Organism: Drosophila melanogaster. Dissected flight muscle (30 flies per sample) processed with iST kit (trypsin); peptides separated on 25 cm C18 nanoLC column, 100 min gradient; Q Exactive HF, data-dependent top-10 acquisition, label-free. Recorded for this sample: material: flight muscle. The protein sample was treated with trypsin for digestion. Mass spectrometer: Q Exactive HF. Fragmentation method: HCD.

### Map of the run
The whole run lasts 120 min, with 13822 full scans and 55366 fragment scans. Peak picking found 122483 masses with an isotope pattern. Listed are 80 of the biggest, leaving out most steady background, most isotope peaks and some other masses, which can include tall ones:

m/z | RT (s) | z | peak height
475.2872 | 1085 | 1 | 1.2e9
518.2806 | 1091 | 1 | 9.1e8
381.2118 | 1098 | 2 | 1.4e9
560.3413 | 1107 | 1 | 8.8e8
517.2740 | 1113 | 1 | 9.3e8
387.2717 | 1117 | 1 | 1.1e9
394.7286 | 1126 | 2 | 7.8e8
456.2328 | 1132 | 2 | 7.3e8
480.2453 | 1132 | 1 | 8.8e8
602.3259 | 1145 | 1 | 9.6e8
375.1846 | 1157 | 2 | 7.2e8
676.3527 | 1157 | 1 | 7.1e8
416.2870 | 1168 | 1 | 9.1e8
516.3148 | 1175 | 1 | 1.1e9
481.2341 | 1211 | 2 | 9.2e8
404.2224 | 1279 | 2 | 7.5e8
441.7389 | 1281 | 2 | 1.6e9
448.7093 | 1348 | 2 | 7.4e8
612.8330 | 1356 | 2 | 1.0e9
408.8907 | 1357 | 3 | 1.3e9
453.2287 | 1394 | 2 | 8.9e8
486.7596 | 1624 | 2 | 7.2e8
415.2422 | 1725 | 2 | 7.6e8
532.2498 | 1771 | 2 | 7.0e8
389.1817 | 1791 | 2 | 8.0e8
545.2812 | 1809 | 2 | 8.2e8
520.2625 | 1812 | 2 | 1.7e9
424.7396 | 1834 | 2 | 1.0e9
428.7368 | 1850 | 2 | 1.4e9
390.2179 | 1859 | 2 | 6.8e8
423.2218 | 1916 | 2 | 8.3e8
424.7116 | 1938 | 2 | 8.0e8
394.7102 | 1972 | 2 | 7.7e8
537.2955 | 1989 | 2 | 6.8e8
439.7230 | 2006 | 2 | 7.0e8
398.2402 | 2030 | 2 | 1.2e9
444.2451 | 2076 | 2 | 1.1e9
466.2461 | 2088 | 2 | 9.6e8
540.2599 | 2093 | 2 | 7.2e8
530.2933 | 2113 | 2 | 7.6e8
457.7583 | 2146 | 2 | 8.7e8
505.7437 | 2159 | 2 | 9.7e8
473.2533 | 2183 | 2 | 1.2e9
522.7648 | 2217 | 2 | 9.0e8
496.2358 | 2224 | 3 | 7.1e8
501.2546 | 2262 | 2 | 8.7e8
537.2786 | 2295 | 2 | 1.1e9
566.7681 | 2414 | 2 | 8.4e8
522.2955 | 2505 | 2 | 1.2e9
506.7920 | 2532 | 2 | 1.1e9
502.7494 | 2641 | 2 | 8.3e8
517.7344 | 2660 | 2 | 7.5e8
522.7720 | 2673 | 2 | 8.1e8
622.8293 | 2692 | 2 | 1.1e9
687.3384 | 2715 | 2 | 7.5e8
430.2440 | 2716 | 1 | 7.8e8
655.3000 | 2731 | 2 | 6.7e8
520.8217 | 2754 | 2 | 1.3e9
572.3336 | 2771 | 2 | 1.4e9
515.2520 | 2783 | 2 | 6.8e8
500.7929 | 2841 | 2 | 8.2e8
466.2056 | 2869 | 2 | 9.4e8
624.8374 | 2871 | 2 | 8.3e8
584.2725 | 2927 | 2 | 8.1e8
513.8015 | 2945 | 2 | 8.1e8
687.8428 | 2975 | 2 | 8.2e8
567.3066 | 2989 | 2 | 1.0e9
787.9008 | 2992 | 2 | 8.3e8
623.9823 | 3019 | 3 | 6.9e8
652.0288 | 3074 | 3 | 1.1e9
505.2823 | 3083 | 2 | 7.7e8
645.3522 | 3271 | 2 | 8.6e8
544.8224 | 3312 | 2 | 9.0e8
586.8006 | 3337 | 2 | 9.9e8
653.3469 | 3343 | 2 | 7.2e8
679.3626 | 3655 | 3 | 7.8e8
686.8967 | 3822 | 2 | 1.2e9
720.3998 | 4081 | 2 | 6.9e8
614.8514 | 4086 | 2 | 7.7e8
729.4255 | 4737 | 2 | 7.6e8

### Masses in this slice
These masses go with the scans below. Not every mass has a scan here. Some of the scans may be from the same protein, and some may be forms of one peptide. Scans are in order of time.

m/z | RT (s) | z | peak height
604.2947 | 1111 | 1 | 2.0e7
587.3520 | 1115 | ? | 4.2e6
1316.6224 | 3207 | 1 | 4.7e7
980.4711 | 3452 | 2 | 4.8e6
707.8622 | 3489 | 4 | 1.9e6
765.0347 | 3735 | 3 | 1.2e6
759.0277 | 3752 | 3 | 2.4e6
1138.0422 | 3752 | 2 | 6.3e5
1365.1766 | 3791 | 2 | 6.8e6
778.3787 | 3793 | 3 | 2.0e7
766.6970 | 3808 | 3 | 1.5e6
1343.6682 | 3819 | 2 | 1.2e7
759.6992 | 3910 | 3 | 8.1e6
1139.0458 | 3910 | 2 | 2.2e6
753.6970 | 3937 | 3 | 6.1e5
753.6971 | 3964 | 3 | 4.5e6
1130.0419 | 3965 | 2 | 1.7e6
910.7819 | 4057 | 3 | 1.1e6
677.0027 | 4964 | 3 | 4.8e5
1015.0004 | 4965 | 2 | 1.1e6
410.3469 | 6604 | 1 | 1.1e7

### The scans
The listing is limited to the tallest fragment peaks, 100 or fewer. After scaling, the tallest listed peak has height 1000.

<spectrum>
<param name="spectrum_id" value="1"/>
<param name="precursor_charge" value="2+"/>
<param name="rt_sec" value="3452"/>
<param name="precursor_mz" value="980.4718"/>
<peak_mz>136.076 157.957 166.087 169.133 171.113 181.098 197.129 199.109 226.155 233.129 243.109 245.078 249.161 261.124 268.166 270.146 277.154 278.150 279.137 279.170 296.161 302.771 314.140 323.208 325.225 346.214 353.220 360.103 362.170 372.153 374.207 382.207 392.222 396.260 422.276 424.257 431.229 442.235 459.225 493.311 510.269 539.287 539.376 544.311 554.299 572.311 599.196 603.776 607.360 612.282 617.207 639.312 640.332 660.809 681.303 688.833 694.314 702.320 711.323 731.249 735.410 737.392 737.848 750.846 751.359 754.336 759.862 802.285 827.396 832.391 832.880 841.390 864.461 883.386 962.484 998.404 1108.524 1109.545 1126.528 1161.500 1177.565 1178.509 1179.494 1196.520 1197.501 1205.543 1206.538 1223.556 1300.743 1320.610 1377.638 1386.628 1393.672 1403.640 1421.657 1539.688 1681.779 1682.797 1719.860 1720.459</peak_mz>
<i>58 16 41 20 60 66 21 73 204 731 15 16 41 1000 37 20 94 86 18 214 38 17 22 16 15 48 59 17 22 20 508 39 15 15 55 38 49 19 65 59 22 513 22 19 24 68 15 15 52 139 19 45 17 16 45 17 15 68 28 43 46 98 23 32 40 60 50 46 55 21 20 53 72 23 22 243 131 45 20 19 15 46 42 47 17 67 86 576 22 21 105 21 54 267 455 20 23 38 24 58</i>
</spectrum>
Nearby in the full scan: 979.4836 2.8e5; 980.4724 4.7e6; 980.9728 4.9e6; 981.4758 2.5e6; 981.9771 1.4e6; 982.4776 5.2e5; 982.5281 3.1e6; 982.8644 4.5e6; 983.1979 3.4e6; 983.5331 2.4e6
Call: PKPVANQEDEDPTPYLF
Match confidence: 99%
Source protein: Myosin heavy chain, muscle (Mhc, P05661)
Interpreted peaks:
136.076  imm(Y)
166.087  y1
169.133  int(PV-CO)
171.113  int(VA)
181.098  int(PT-H2O)
197.129  int(PV)
199.109  int(PT)
226.155  b2
233.129  int(PY-CO)
243.109  int(NQ)
245.078  int(ED)
249.161  int(YL-CO)
261.124  int(PY)
268.166  int(PVA)
277.154  int(YL)
278.150  int(PTP-H2O)
279.170  y2
296.161  int(PTP)
323.208  b3
325.225  int(KPV)
360.103  int(DED)
362.170  int(TPY)
372.153  int(NQE)
374.207  int(PYL)
382.207  int(PVAN)
396.260  int(KPVA)
422.276  b4
442.235  y3
459.225  int(PTPY)
493.311  b5
510.269  int(PVANQ)
539.287  y4
572.311  int(PTPYL)
603.776  b11-NH3++
607.360  b6
612.282  b11++
639.312  int(PVANQE)
640.332  y5
660.809  b12++
702.320  b13-H2O++
711.323  b13++
735.410  b7
737.392  y6
750.846  b14-H2O++
759.862  b14++
832.391  b15-H2O++
832.880  b15-NH3++
841.390  b15++
864.461  b8
1108.524  b10
1205.543  b11-H2O
1206.538  b11-NH3
1223.556  b11
1320.610  b12
1403.640  b13-H2O
1421.657  b13
1681.779  b15

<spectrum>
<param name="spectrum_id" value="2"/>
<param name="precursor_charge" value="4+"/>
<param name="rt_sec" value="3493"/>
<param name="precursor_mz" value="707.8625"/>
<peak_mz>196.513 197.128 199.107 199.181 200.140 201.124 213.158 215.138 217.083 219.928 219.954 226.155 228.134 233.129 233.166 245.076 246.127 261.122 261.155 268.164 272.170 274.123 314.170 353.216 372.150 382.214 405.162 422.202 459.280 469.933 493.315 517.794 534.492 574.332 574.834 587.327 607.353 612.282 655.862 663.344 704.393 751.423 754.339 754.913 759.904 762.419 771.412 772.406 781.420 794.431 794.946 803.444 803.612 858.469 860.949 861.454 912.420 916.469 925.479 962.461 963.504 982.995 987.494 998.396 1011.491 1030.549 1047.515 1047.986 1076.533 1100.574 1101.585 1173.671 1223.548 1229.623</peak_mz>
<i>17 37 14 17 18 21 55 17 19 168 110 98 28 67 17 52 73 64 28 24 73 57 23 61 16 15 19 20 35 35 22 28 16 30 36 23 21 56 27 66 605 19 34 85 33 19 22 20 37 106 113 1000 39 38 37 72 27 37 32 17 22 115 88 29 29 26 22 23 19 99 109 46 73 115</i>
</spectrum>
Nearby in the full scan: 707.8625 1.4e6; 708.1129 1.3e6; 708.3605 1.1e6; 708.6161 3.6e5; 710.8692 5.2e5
Compared with scan 1, this peptide measures about 868.49 Da heavier. The peaks in common include scan 1's b2, b5, b6, b11 and b11++.
Call: PKPVANQEDEDPTPYLFVSLEQRR
Match confidence: 99%
Source protein: Myosin heavy chain, muscle (Mhc, P05661)
Interpreted peaks:
197.128  int(PV)
199.107  int(PT)
201.124  int(SL)
217.083  int(ED-CO)
226.155  b2
233.129  int(PY-CO)
245.076  int(ED)
261.122  int(PY)
268.164  int(PVA)
372.150  int(NQE)
459.280  y3
469.933  y11+++
493.315  b5
517.794  y8++
574.332  y9++
574.834  y9++ isotope
607.353  b6
612.282  b11++
655.862  y10++
704.393  y11++
754.913  y12++
771.412  y6-NH3
794.431  y13-H2O++
803.444  y13++
860.949  y14++
861.454  y14++ isotope
916.469  y15-H2O++
925.479  y15++
962.461  b9-NH3
982.995  y16++
1047.515  y17++
1223.548  b11

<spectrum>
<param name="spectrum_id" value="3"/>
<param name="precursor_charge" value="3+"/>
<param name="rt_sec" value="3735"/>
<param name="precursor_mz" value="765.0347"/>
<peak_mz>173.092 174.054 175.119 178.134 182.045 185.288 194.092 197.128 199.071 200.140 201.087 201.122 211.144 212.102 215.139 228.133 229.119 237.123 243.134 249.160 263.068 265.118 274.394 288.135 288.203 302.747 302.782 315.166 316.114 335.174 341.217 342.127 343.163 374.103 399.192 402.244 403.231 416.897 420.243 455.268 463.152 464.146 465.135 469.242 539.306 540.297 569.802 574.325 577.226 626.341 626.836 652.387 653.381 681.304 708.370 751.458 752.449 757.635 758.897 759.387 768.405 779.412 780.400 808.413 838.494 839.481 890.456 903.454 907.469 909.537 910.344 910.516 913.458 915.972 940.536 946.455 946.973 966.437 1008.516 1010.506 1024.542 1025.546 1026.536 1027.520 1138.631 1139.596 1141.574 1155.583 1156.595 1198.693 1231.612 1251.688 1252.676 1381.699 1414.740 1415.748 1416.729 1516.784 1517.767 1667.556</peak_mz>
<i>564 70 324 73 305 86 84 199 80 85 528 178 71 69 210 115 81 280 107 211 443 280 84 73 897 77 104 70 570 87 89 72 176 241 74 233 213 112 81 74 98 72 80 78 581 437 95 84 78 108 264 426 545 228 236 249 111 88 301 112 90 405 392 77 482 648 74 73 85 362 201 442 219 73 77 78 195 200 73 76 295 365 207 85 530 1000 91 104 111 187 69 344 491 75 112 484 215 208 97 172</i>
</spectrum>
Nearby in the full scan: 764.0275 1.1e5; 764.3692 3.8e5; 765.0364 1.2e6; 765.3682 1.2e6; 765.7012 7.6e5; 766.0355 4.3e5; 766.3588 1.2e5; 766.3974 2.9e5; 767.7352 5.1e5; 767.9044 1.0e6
Call: AEDM(+15.99)SNLTYLN(+0.98)DASVLHNLR
Match confidence: 55%
Could also be: AEDM(+15.99)SNLTYLNDASVLHN(+0.98)LR (confidence 30%)
Too few site-determining ions to place the modification firmly.
Source protein: a variant or close relative of Myosin heavy chain, muscle (Mhc, P05661)
Interpreted peaks (first sequence):
173.092  a2
175.119  y1
197.128  int(LT-H2O)
200.140  int(NL-CO)
201.087  b2
201.122  int(LN(+0.98)-CO)
215.139  int(LT)
228.133  int(NL)
229.119  int(LN(+0.98))
237.123  int(TY-CO)
263.068  int(DM(+15.99))
265.118  int(TY)
288.203  y2
315.166  int(SNL)
316.114  b3
402.244  y3
455.268  y8++
463.152  b4
464.146  int(DM(+15.99)SN)
539.306  y4
626.836  y11++
652.387  y5
708.370  y12++
751.458  y6
758.897  y13++
838.494  y7
907.469  y16-NH3++
909.537  y8
915.972  y16++
1024.542  y9
1025.546  y9 isotope
1139.596  y10
1252.676  y11
1415.748  y12
1516.784  y13

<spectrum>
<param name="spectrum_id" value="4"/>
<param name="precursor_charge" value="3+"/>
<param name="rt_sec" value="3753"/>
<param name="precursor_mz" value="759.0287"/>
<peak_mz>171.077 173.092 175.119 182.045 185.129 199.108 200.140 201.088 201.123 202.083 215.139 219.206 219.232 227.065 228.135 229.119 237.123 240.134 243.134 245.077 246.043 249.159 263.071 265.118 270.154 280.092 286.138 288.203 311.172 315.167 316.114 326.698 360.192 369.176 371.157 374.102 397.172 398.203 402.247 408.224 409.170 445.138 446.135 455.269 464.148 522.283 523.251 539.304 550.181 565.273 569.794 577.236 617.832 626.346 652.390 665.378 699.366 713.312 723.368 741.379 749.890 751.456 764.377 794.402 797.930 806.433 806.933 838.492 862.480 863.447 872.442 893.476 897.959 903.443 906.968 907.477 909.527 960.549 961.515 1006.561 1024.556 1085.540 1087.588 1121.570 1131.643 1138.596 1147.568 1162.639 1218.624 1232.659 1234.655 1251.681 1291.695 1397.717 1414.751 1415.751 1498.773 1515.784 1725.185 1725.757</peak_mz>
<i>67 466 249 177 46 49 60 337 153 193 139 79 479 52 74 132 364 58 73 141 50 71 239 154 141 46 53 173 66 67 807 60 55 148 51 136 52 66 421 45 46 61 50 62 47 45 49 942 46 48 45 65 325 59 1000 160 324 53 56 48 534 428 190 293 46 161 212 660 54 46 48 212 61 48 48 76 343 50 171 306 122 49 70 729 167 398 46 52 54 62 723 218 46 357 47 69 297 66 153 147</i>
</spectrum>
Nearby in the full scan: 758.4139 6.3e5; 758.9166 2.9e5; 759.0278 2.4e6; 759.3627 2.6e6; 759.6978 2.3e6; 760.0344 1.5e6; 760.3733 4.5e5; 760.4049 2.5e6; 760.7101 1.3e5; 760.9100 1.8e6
Call: no peptide assigned

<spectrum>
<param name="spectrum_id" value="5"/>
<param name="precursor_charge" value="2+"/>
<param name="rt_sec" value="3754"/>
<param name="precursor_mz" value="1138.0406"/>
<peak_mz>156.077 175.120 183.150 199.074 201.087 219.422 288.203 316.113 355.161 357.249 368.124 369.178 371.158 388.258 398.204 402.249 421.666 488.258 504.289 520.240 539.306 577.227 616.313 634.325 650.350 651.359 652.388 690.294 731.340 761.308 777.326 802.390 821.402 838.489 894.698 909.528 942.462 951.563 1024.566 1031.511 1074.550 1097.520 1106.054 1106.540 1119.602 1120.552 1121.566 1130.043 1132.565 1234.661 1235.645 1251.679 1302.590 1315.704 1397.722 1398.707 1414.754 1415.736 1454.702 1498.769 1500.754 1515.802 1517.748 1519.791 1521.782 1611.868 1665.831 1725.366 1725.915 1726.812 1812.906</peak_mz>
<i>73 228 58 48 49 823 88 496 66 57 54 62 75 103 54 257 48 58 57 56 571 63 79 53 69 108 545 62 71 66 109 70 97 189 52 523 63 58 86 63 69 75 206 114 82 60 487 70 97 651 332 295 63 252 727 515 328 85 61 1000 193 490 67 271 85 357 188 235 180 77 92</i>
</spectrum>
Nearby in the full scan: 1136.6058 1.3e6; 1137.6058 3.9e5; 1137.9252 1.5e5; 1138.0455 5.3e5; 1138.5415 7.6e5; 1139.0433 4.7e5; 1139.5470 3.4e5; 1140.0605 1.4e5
Call: no reliable match

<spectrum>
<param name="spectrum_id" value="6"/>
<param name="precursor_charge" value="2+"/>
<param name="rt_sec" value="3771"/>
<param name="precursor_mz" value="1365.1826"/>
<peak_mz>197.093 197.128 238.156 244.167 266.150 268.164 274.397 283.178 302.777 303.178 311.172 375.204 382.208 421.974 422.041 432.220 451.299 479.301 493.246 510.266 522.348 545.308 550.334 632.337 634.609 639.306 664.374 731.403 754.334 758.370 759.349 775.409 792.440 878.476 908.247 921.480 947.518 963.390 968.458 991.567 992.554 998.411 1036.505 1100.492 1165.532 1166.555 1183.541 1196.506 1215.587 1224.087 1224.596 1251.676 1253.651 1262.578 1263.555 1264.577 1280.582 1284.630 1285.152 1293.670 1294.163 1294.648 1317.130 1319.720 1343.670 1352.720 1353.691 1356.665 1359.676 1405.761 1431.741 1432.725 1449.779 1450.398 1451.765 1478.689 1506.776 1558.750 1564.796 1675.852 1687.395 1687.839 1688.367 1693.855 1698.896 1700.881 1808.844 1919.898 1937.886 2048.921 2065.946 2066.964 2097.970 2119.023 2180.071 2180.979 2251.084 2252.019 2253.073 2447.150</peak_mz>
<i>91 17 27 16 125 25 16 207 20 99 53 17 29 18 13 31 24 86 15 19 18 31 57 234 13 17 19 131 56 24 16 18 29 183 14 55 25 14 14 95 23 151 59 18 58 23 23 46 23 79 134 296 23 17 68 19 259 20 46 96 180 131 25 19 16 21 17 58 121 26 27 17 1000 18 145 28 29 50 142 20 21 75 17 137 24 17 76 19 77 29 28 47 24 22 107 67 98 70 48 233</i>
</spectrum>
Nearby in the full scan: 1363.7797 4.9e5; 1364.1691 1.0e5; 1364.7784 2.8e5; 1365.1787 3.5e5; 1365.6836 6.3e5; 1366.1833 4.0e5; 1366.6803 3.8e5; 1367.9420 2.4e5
Call: PK(+57.02)PVANQEDEDPTPYLFVSLEQR
Match confidence: 50%
Could also be: (+57.02)-PKPVANQEDEDPTPYLFVSLEQR (confidence 25%)
Too few site-determining ions to place the modification firmly.
Source protein: Myosin heavy chain, muscle (Mhc, P05661), if the peptide is right
Interpreted peaks (first sequence):
197.128  int(PV)
266.150  b2-NH3
268.164  int(PVA)
283.178  b2
303.178  y2
382.208  int(PVAN)
432.220  y3
479.301  b4
510.266  int(PVANQ)
545.308  y4
550.334  b5
632.337  y5
639.306  int(PVANQE)
664.374  b6
731.403  y6
775.409  b7-NH3
792.440  b7
878.476  y7
921.480  b8
991.567  y8
1036.505  b9
1165.532  b10
1166.555  y20-H2O++
1215.587  y21-NH3++
1224.087  y21++
1224.596  y21++ isotope
1251.676  y10
1262.578  b11-H2O
1263.555  b11-NH3
1280.582  b11
1352.720  y11
1356.665  p-NH3++
1431.741  y12-H2O
1432.725  y12-NH3
1449.779  y12
1478.689  b13
1564.796  y13
1675.852  y14-H2O
1693.855  y14
1808.844  y15
1919.898  y16-H2O
1937.886  y16
2048.921  y17-NH3
2065.946  y17
2066.964  y17 isotope
2251.084  y19
2447.150  y21

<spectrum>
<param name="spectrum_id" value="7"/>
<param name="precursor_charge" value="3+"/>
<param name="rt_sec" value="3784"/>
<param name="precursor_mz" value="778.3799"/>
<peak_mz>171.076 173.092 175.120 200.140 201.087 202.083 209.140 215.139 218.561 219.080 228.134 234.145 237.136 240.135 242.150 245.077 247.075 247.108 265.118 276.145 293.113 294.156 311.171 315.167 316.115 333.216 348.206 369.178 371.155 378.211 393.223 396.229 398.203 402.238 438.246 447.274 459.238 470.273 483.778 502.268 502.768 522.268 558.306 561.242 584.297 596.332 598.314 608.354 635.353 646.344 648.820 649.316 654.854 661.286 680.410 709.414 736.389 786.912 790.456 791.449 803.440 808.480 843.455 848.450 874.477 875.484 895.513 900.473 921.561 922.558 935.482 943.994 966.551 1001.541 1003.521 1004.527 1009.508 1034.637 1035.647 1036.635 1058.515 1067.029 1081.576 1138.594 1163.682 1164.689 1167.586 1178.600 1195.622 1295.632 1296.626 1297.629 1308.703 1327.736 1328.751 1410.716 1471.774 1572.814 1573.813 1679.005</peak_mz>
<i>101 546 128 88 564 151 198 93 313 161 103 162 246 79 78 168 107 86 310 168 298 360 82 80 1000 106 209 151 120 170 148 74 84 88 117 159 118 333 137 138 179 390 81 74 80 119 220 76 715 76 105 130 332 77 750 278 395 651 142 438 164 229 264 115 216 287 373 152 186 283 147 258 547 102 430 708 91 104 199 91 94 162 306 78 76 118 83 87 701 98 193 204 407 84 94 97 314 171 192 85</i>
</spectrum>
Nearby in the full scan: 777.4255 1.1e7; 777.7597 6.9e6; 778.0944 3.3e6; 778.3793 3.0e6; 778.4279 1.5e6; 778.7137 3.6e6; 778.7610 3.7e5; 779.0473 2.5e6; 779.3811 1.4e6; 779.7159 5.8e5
Call: AEDMSNLTYLNDASVLH(+57.02)NLR
Match confidence: 70%
Source protein: a variant or close relative of Myosin heavy chain, muscle (Mhc, P05661), if the peptide is right
Interpreted peaks:
173.092  a2
175.120  y1
200.140  int(NL-CO)
201.087  b2
202.083  int(SN)
215.139  int(LT)
219.080  int(MS)
228.134  int(NL)
245.077  int(ED)
247.075  int(DM)
247.108  int(TY-H2O)
265.118  int(TY)
315.167  int(SNL)
316.115  b3
396.229  y6-NH3++
483.778  y8++
596.332  y4
598.314  y10++
646.344  y11-NH3++
654.854  y11++
709.414  y5
736.389  y12++
786.912  y13++
791.449  y6-NH3
808.480  y6
843.455  y14++
895.513  y7
900.473  y15++
935.482  y16-NH3++
943.994  y16++
966.551  y8
1009.508  y17++
1058.515  y18-NH3++
1067.029  y18++
1081.576  y9
1178.600  y10-NH3
1195.622  y10
1308.703  y11
1471.774  y12
1572.814  y13
1573.813  y13 isotope

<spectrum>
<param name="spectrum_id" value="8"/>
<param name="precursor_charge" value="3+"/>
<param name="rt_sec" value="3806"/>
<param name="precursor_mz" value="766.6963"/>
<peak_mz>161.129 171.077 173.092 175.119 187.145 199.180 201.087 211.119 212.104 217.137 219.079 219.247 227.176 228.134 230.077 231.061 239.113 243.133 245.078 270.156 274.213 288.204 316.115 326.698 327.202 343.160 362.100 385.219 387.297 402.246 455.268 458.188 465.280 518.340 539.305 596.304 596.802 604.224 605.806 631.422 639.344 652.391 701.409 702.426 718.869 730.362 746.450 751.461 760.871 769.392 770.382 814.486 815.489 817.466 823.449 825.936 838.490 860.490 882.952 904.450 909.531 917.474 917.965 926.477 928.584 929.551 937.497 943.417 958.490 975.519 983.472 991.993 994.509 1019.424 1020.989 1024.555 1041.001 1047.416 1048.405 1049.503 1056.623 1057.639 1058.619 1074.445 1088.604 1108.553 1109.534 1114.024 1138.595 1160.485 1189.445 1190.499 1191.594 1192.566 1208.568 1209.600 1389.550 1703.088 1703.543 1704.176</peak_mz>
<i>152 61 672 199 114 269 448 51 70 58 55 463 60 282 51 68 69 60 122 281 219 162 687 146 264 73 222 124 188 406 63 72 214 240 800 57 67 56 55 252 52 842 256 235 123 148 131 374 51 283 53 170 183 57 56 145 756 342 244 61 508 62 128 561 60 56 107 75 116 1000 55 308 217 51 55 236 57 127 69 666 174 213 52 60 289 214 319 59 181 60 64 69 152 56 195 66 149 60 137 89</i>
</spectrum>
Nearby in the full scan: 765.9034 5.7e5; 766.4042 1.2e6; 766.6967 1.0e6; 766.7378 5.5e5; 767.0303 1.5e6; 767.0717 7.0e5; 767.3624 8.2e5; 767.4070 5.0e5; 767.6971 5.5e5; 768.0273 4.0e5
Call: no reliable match

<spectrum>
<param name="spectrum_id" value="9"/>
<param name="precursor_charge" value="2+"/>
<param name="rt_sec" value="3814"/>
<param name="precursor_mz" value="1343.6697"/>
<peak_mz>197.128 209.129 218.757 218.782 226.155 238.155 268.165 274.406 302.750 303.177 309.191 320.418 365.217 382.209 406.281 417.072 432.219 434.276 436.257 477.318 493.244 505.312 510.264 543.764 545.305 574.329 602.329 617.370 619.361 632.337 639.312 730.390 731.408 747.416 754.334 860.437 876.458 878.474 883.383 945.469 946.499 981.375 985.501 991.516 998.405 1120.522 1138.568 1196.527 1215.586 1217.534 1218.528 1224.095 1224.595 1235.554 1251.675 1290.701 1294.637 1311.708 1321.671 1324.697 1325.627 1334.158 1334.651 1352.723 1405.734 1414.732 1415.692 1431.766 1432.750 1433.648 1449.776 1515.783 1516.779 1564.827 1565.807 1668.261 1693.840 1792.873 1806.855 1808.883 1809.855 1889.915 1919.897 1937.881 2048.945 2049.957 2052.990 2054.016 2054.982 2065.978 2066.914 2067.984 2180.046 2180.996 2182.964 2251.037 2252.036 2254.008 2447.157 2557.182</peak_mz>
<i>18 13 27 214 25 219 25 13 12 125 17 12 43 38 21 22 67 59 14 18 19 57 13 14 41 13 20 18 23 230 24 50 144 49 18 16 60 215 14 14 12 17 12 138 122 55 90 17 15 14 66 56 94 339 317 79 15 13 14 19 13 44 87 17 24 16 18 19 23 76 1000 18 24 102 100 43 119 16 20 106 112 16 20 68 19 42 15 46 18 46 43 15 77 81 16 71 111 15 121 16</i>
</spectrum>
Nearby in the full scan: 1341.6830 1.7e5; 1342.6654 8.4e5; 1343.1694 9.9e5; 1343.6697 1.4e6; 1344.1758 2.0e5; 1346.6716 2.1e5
Call: PK(+14.02)PVANQEDEDPTPYLFVSLEQR
Match confidence: 85%
Source protein: Myosin heavy chain, muscle (Mhc, P05661)
Interpreted peaks:
197.128  int(PV)
268.165  int(PVA)
303.177  y2
382.209  int(PVAN)
432.219  y3
510.264  int(PVANQ)
545.305  y4
632.337  y5
639.312  int(PVANQE)
731.408  y6
878.474  b8
1215.586  y21-NH3++
1224.095  y21++
1224.595  y21++ isotope
1251.675  y10
1334.651  p-H2O++
1352.723  y11
1431.766  y12-H2O
1432.750  y12-NH3
1449.776  y12
1564.827  y13
1693.840  y14
1808.883  b16
1919.897  y16-H2O
2048.945  y17-NH3
2049.957  y17-NH3 isotope
2054.982  b18
2065.978  y17
2180.046  y18
2251.037  y19
2252.036  y19 isotope
2447.157  y21

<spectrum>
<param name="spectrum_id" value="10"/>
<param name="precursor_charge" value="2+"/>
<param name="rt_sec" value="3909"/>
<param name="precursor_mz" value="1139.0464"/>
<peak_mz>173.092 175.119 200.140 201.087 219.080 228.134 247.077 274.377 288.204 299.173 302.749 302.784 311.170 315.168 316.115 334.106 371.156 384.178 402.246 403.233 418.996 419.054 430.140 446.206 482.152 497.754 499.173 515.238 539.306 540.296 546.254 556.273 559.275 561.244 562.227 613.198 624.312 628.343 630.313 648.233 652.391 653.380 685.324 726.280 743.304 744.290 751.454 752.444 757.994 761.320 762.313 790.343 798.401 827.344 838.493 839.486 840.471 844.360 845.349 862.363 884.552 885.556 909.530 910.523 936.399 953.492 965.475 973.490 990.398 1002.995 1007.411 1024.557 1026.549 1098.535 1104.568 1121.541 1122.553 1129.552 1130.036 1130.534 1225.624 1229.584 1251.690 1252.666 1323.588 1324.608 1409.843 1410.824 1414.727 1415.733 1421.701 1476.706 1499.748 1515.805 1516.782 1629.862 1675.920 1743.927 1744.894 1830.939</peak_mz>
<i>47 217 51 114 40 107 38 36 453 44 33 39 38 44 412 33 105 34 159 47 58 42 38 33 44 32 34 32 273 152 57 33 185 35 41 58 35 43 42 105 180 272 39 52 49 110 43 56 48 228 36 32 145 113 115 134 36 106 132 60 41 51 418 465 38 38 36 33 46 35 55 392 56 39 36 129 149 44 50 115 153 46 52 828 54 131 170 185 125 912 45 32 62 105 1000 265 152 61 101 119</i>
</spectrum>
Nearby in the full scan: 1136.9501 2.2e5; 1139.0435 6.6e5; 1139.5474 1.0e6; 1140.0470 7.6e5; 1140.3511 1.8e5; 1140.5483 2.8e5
Call: AEDMSNLTYLN(+0.98)DASVLHNLR
Match confidence: 99%
Source protein: a variant or close relative of Myosin heavy chain, muscle (Mhc, P05661)
Interpreted peaks:
173.092  a2
175.119  y1
200.140  int(NL-CO)
201.087  b2
219.080  int(MS)
228.134  int(NL)
247.077  int(DM)
288.204  y2
315.168  int(SNL)
316.115  b3
334.106  int(DMS)
402.246  y3
446.206  int(MSNL)
539.306  y4
648.233  b6
652.391  y5
743.304  b7-H2O
744.290  b7-NH3
751.454  y6
761.320  b7
838.493  y7
844.360  b8-H2O
862.363  b8
909.530  y8
1007.411  b9-H2O
1024.557  y9
1122.553  y10-NH3
1130.036  p-H2O++
1130.534  p-NH3++
1252.666  y11
1415.733  y12
1499.748  y13-NH3
1516.782  y13
1629.862  y14
1830.939  y16

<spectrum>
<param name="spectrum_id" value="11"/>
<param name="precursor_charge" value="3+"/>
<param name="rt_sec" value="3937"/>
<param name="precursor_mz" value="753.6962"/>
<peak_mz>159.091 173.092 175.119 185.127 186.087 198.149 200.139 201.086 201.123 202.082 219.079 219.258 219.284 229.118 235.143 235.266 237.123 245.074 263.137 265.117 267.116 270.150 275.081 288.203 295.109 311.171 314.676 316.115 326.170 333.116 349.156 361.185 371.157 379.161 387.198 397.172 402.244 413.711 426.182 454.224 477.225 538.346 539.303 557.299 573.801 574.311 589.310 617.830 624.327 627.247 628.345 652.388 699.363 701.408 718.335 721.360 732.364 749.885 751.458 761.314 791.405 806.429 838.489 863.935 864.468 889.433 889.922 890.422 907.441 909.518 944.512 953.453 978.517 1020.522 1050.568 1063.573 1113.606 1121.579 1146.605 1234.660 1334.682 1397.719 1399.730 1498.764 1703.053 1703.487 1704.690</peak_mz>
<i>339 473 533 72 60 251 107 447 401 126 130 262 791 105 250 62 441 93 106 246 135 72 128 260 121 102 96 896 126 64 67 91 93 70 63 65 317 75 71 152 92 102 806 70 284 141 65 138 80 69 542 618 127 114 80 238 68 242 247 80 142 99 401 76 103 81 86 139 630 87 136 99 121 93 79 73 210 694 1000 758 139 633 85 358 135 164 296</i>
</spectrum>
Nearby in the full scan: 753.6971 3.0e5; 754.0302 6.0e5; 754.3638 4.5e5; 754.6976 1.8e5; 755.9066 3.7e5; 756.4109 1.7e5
Relative to scan 10, this peptide measures about 18.01 Da lighter. The peaks in common include scan 10's y1, y2, y3, y4, y5, y6, y7 and y8. Shifted by that mass: scan 10's y11 to 1234.660, y12 to 1397.719, y13 to 1498.764.
Call: AEDMSNLTYLN(-17.03)DASVLHNLR
Match confidence: 75%
Source protein: a variant or close relative of Myosin heavy chain, muscle (Mhc, P05661), if the peptide is right
Interpreted peaks:
173.092  a2
175.119  y1
201.086  b2
202.082  int(SN)
219.079  int(MS)
237.123  int(TY-CO)
245.074  int(ED)
265.117  int(TY)
288.203  y2
316.115  b3
397.172  int(LN(-17.03)DA)
402.244  y3
539.303  y4
617.830  y11++
652.388  y5
699.363  y12++
749.885  y13++
751.458  y6
761.314  b7
806.429  y14++
838.489  y7
909.518  y8
1121.579  y10
1234.660  y11
1397.719  y12
1498.764  y13

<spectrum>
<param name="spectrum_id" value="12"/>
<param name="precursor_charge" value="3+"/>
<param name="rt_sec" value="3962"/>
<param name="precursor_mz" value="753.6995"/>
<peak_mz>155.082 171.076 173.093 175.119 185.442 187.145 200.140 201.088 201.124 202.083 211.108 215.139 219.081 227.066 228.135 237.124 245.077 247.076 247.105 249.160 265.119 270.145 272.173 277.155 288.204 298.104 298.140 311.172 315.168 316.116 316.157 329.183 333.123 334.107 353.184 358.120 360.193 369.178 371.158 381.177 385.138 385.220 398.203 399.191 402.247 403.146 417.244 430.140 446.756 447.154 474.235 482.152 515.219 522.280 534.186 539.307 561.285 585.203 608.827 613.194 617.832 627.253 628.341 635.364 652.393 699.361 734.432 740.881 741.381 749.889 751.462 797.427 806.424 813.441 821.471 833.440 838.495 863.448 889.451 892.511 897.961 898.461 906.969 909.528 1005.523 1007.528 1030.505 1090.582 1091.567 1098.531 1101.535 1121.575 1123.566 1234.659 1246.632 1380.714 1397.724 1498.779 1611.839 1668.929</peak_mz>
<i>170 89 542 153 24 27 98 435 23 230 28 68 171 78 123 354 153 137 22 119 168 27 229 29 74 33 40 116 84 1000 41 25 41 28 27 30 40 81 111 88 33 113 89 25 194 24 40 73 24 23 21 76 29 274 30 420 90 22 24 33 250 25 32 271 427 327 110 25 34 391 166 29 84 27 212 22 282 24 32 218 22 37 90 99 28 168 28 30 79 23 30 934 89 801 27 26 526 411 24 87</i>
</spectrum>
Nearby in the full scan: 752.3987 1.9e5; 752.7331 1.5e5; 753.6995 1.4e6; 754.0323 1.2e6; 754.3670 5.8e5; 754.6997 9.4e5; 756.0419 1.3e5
Call: unknown

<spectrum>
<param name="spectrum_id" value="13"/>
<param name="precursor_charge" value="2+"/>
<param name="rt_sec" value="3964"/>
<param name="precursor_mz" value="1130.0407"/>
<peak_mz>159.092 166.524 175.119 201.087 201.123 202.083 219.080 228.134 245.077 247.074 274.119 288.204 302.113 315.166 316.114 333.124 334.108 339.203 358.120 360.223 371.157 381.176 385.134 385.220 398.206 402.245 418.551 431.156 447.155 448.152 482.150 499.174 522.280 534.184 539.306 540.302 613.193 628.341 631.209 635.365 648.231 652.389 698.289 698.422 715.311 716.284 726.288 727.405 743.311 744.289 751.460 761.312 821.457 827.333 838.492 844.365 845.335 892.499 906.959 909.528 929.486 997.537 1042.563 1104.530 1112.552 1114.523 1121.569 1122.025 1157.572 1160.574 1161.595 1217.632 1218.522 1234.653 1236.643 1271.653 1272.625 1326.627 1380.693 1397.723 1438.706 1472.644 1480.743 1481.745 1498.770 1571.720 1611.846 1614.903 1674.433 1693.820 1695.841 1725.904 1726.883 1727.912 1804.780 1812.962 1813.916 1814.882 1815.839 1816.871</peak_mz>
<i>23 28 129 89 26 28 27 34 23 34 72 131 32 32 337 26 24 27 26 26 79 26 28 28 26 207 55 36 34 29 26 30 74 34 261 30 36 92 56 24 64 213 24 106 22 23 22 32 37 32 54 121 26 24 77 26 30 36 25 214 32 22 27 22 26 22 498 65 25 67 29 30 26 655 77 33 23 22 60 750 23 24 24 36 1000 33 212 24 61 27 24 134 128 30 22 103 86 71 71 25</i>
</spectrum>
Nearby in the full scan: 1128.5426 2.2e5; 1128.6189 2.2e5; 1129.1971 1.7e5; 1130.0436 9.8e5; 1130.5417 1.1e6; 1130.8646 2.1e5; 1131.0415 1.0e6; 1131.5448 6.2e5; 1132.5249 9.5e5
Compared with scan 10, the neutral mass is about 18.01 Da lighter. Recurring here: that scan's y1, y2, y3, y4, y5, y6, y7 and y8. Moved by the same mass: scan 10's y11 to 1234.653, y12 to 1397.723, y13 to 1498.770, y14 to 1611.846.
Call: AEDMSNLTYLN(-17.03)DASVLHNLR
Match confidence: 75%
Source protein: a variant or close relative of Myosin heavy chain, muscle (Mhc, P05661), if the peptide is right
Interpreted peaks:
175.119  y1
201.087  b2
202.083  int(SN)
219.080  int(MS)
228.134  int(NL)
245.077  int(ED)
247.074  int(DM)
288.204  y2
315.166  int(SNL)
316.114  b3
333.124  int(MSN)
334.108  int(DMS)
385.220  y3-NH3
402.245  y3
447.155  b4
448.152  int(DMSN)
522.280  y4-NH3
534.184  b5
539.306  y4
631.209  b6-NH3
635.365  y5-NH3
648.231  b6
652.389  y5
743.311  b7-H2O
744.289  b7-NH3
751.460  y6
761.312  b7
821.457  y7-NH3
838.492  y7
845.335  b8-NH3
892.499  y8-NH3
906.959  y16++
909.528  y8
1121.569  y10
1217.632  y11-NH3
1234.653  y11
1380.693  y12-NH3
1397.723  y12
1480.743  y13-H2O
1481.745  y13-NH3
1498.770  y13
1611.846  y14
1725.904  y15

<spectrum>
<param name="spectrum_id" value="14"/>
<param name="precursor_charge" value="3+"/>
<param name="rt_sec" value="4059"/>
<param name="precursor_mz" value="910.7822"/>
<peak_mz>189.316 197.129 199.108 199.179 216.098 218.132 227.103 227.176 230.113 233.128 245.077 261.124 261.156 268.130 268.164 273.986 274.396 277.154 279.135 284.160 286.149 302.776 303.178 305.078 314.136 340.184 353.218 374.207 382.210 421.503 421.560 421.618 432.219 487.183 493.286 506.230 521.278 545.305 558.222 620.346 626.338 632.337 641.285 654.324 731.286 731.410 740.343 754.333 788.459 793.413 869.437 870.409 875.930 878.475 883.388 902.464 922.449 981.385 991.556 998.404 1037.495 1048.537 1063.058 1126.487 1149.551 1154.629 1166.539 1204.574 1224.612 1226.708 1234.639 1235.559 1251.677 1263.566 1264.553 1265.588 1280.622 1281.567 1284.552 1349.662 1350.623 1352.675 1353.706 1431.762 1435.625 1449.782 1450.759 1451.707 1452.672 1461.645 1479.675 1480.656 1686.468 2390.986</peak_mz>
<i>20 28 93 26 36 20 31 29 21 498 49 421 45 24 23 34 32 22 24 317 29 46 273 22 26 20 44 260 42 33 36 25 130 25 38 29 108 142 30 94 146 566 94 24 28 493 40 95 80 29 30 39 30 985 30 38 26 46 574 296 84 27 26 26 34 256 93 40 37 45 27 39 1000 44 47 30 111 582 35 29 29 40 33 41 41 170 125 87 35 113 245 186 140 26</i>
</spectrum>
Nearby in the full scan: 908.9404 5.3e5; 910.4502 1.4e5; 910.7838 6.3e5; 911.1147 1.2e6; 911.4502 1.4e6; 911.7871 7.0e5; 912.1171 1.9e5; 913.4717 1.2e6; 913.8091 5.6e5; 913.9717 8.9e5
Compared with scan 9, this peptide measures about 44.00 Da heavier. Shared peaks include that scan's y2, y3, y4, y5, y6, y10 and y12.
Call: PK(+58.01)PVANQEDEDPTPYLFVSLEQR
Match confidence: 75%
Source protein: Myosin heavy chain, muscle (Mhc, P05661), if the peptide is right
Interpreted peaks:
197.129  int(PV)
199.108  int(PT)
233.128  int(PY-CO)
245.077  int(ED)
261.124  int(PY)
268.164  int(PVA)
277.154  int(YL)
284.160  b2
286.149  y2-NH3
303.178  y2
314.136  int(DPT)
353.218  a3
374.207  int(PYL)
382.210  int(PVAN)
432.219  y3
487.183  int(NQED)
521.278  int(PYLF)
545.305  y4
620.346  int(PYLFV)
626.338  y10++
632.337  y5
641.285  b11++
731.410  y6
740.343  b13++
793.413  b7
870.409  b15++
878.475  y7
922.449  b8
991.556  y8
1037.495  b9
1154.629  y9
1166.539  b10
1234.639  y10-NH3
1251.677  y10
1263.566  b11-H2O
1264.553  b11-NH3
1281.567  b11
1431.762  y12-H2O
1449.782  y12
1461.645  b13-H2O
1479.675  b13

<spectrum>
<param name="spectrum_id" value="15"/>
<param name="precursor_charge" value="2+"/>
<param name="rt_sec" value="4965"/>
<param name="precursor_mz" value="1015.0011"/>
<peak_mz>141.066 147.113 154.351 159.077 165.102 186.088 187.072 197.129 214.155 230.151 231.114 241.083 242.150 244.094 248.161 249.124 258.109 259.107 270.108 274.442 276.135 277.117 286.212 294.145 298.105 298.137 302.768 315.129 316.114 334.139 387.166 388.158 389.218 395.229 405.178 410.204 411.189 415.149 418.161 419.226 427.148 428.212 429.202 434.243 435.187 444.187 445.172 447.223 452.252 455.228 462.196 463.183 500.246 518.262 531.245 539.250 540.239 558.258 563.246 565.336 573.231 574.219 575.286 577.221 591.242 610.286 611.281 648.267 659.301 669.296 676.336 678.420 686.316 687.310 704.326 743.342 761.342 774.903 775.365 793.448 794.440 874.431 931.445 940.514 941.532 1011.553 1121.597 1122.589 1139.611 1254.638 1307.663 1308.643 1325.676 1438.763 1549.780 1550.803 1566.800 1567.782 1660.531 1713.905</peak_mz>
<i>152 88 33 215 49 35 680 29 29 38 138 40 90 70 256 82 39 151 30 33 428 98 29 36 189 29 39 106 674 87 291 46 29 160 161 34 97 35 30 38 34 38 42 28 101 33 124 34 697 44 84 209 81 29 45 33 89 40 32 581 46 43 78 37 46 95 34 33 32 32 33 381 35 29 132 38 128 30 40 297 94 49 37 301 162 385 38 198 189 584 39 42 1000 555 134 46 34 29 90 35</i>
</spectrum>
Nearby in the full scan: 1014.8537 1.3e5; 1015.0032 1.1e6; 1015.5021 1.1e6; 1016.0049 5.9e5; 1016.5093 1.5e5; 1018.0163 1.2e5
Call: GEEFQLADQAFDILGFTK
Match confidence: 99%
Source protein: a variant or close relative of Myosin heavy chain, muscle (Mhc, P05661)
Interpreted peaks:
147.113  y1
159.077  a2
187.072  b2
214.155  int(QL-CO)
230.151  y2-H2O
231.114  int(FT-H2O)
242.150  int(QL)
244.094  int(DQ)
248.161  y2
249.124  int(FT)
259.107  int(EF-H2O)
276.135  int(FQ)
277.117  int(EF)
298.105  b3-H2O
315.129  int(ADQ)
316.114  b3
334.139  int(AFD)
387.166  int(EFQ-H2O)
389.218  int(FQL)
395.229  y3
405.178  int(EFQ)
419.226  int(LGFT)
428.212  int(QLAD)
434.243  y4-H2O
435.187  a4
445.172  b4-H2O
447.223  int(AFDI)
452.252  y4
462.196  int(DQAF)
463.183  b4
518.262  int(EFQL)
563.246  a5
565.336  y5
573.231  b5-H2O
574.219  b5-NH3
591.242  b5
676.336  a6
678.420  y6
686.316  b6-H2O
704.326  b6
774.903  y14-H2O++
775.365  b7
793.448  y7
940.514  y8
1011.553  y9
1121.597  y10-H2O
1122.589  y10-NH3
1139.611  y10
1254.638  y11
1307.663  y12-H2O
1308.643  y12-NH3
1325.676  y12
1438.763  y13
1549.780  y14-NH3

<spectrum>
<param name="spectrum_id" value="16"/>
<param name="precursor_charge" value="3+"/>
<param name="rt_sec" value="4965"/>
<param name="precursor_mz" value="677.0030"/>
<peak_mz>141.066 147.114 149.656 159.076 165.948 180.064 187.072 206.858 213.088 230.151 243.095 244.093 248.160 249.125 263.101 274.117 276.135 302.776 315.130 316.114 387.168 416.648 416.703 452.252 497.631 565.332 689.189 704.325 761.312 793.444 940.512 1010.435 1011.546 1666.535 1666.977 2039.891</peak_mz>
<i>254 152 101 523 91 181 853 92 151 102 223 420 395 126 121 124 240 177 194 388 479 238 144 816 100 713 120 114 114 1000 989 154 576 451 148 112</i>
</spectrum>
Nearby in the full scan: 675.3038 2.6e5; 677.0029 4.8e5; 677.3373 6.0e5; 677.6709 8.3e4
Same neutral mass as scan 15, at another charge and at about the same time. Shared peaks include that scan's b6, y1, y2, y4, y5, y7, y8 and y9.
Call: GEEFQLADQAFDILGFTK
Match confidence: 99%
Source protein: a variant or close relative of Myosin heavy chain, muscle (Mhc, P05661)
Interpreted peaks:
147.114  y1
159.076  a2
187.072  b2
230.151  y2-H2O
244.093  int(DQ)
248.160  y2
249.125  int(FT)
263.101  int(FD)
276.135  int(FQ)
315.130  int(ADQ)
316.114  b3
452.252  y4
565.332  y5
704.325  b6
793.444  y7
940.512  y8
1011.546  y9

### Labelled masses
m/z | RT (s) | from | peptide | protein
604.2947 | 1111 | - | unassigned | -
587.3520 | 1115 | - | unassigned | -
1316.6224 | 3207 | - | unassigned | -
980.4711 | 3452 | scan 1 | PKPVANQEDEDPTPYLF | Mhc
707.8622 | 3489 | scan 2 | PKPVANQEDEDPTPYLFVSLEQRR | Mhc
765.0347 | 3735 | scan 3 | AEDM(+15.99)SNLTYLN(+0.98)DASVLHNLR (site uncertain) | a variant or close relative of Mhc
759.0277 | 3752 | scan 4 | unassigned | -
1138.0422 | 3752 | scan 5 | unassigned | -
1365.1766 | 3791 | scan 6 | PK(+57.02)PVANQEDEDPTPYLFVSLEQR (uncertain) | Mhc, if the peptide is right
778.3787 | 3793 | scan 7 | AEDMSNLTYLNDASVLH(+57.02)NLR (uncertain) | a variant or close relative of Mhc, if the peptide is right
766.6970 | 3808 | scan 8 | unassigned | -
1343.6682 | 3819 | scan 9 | PK(+14.02)PVANQEDEDPTPYLFVSLEQR | Mhc
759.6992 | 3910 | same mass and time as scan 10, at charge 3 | AEDMSNLTYLN(+0.98)DASVLHNLR | a variant or close relative of Mhc
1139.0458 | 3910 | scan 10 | AEDMSNLTYLN(+0.98)DASVLHNLR | a variant or close relative of Mhc
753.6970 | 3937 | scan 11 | AEDMSNLTYLN(-17.03)DASVLHNLR (uncertain) | a variant or close relative of Mhc, if the peptide is right
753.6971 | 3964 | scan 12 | unassigned | -
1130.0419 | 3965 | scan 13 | AEDMSNLTYLN(-17.03)DASVLHNLR (uncertain) | a variant or close relative of Mhc, if the peptide is right
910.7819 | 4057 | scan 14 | PK(+58.01)PVANQEDEDPTPYLFVSLEQR (uncertain) | Mhc, if the peptide is right
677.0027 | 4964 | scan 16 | GEEFQLADQAFDILGFTK | a variant or close relative of Mhc
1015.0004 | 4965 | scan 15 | GEEFQLADQAFDILGFTK | a variant or close relative of Mhc
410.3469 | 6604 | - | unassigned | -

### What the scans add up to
- Scans 1, 2, 3, 9, 10, 15 and 16: 5 peptides of Myosin heavy chain, muscle (Mhc, P05661) or of its close relatives. Scans 6, 7, 11, 13 and 14 may belong here too.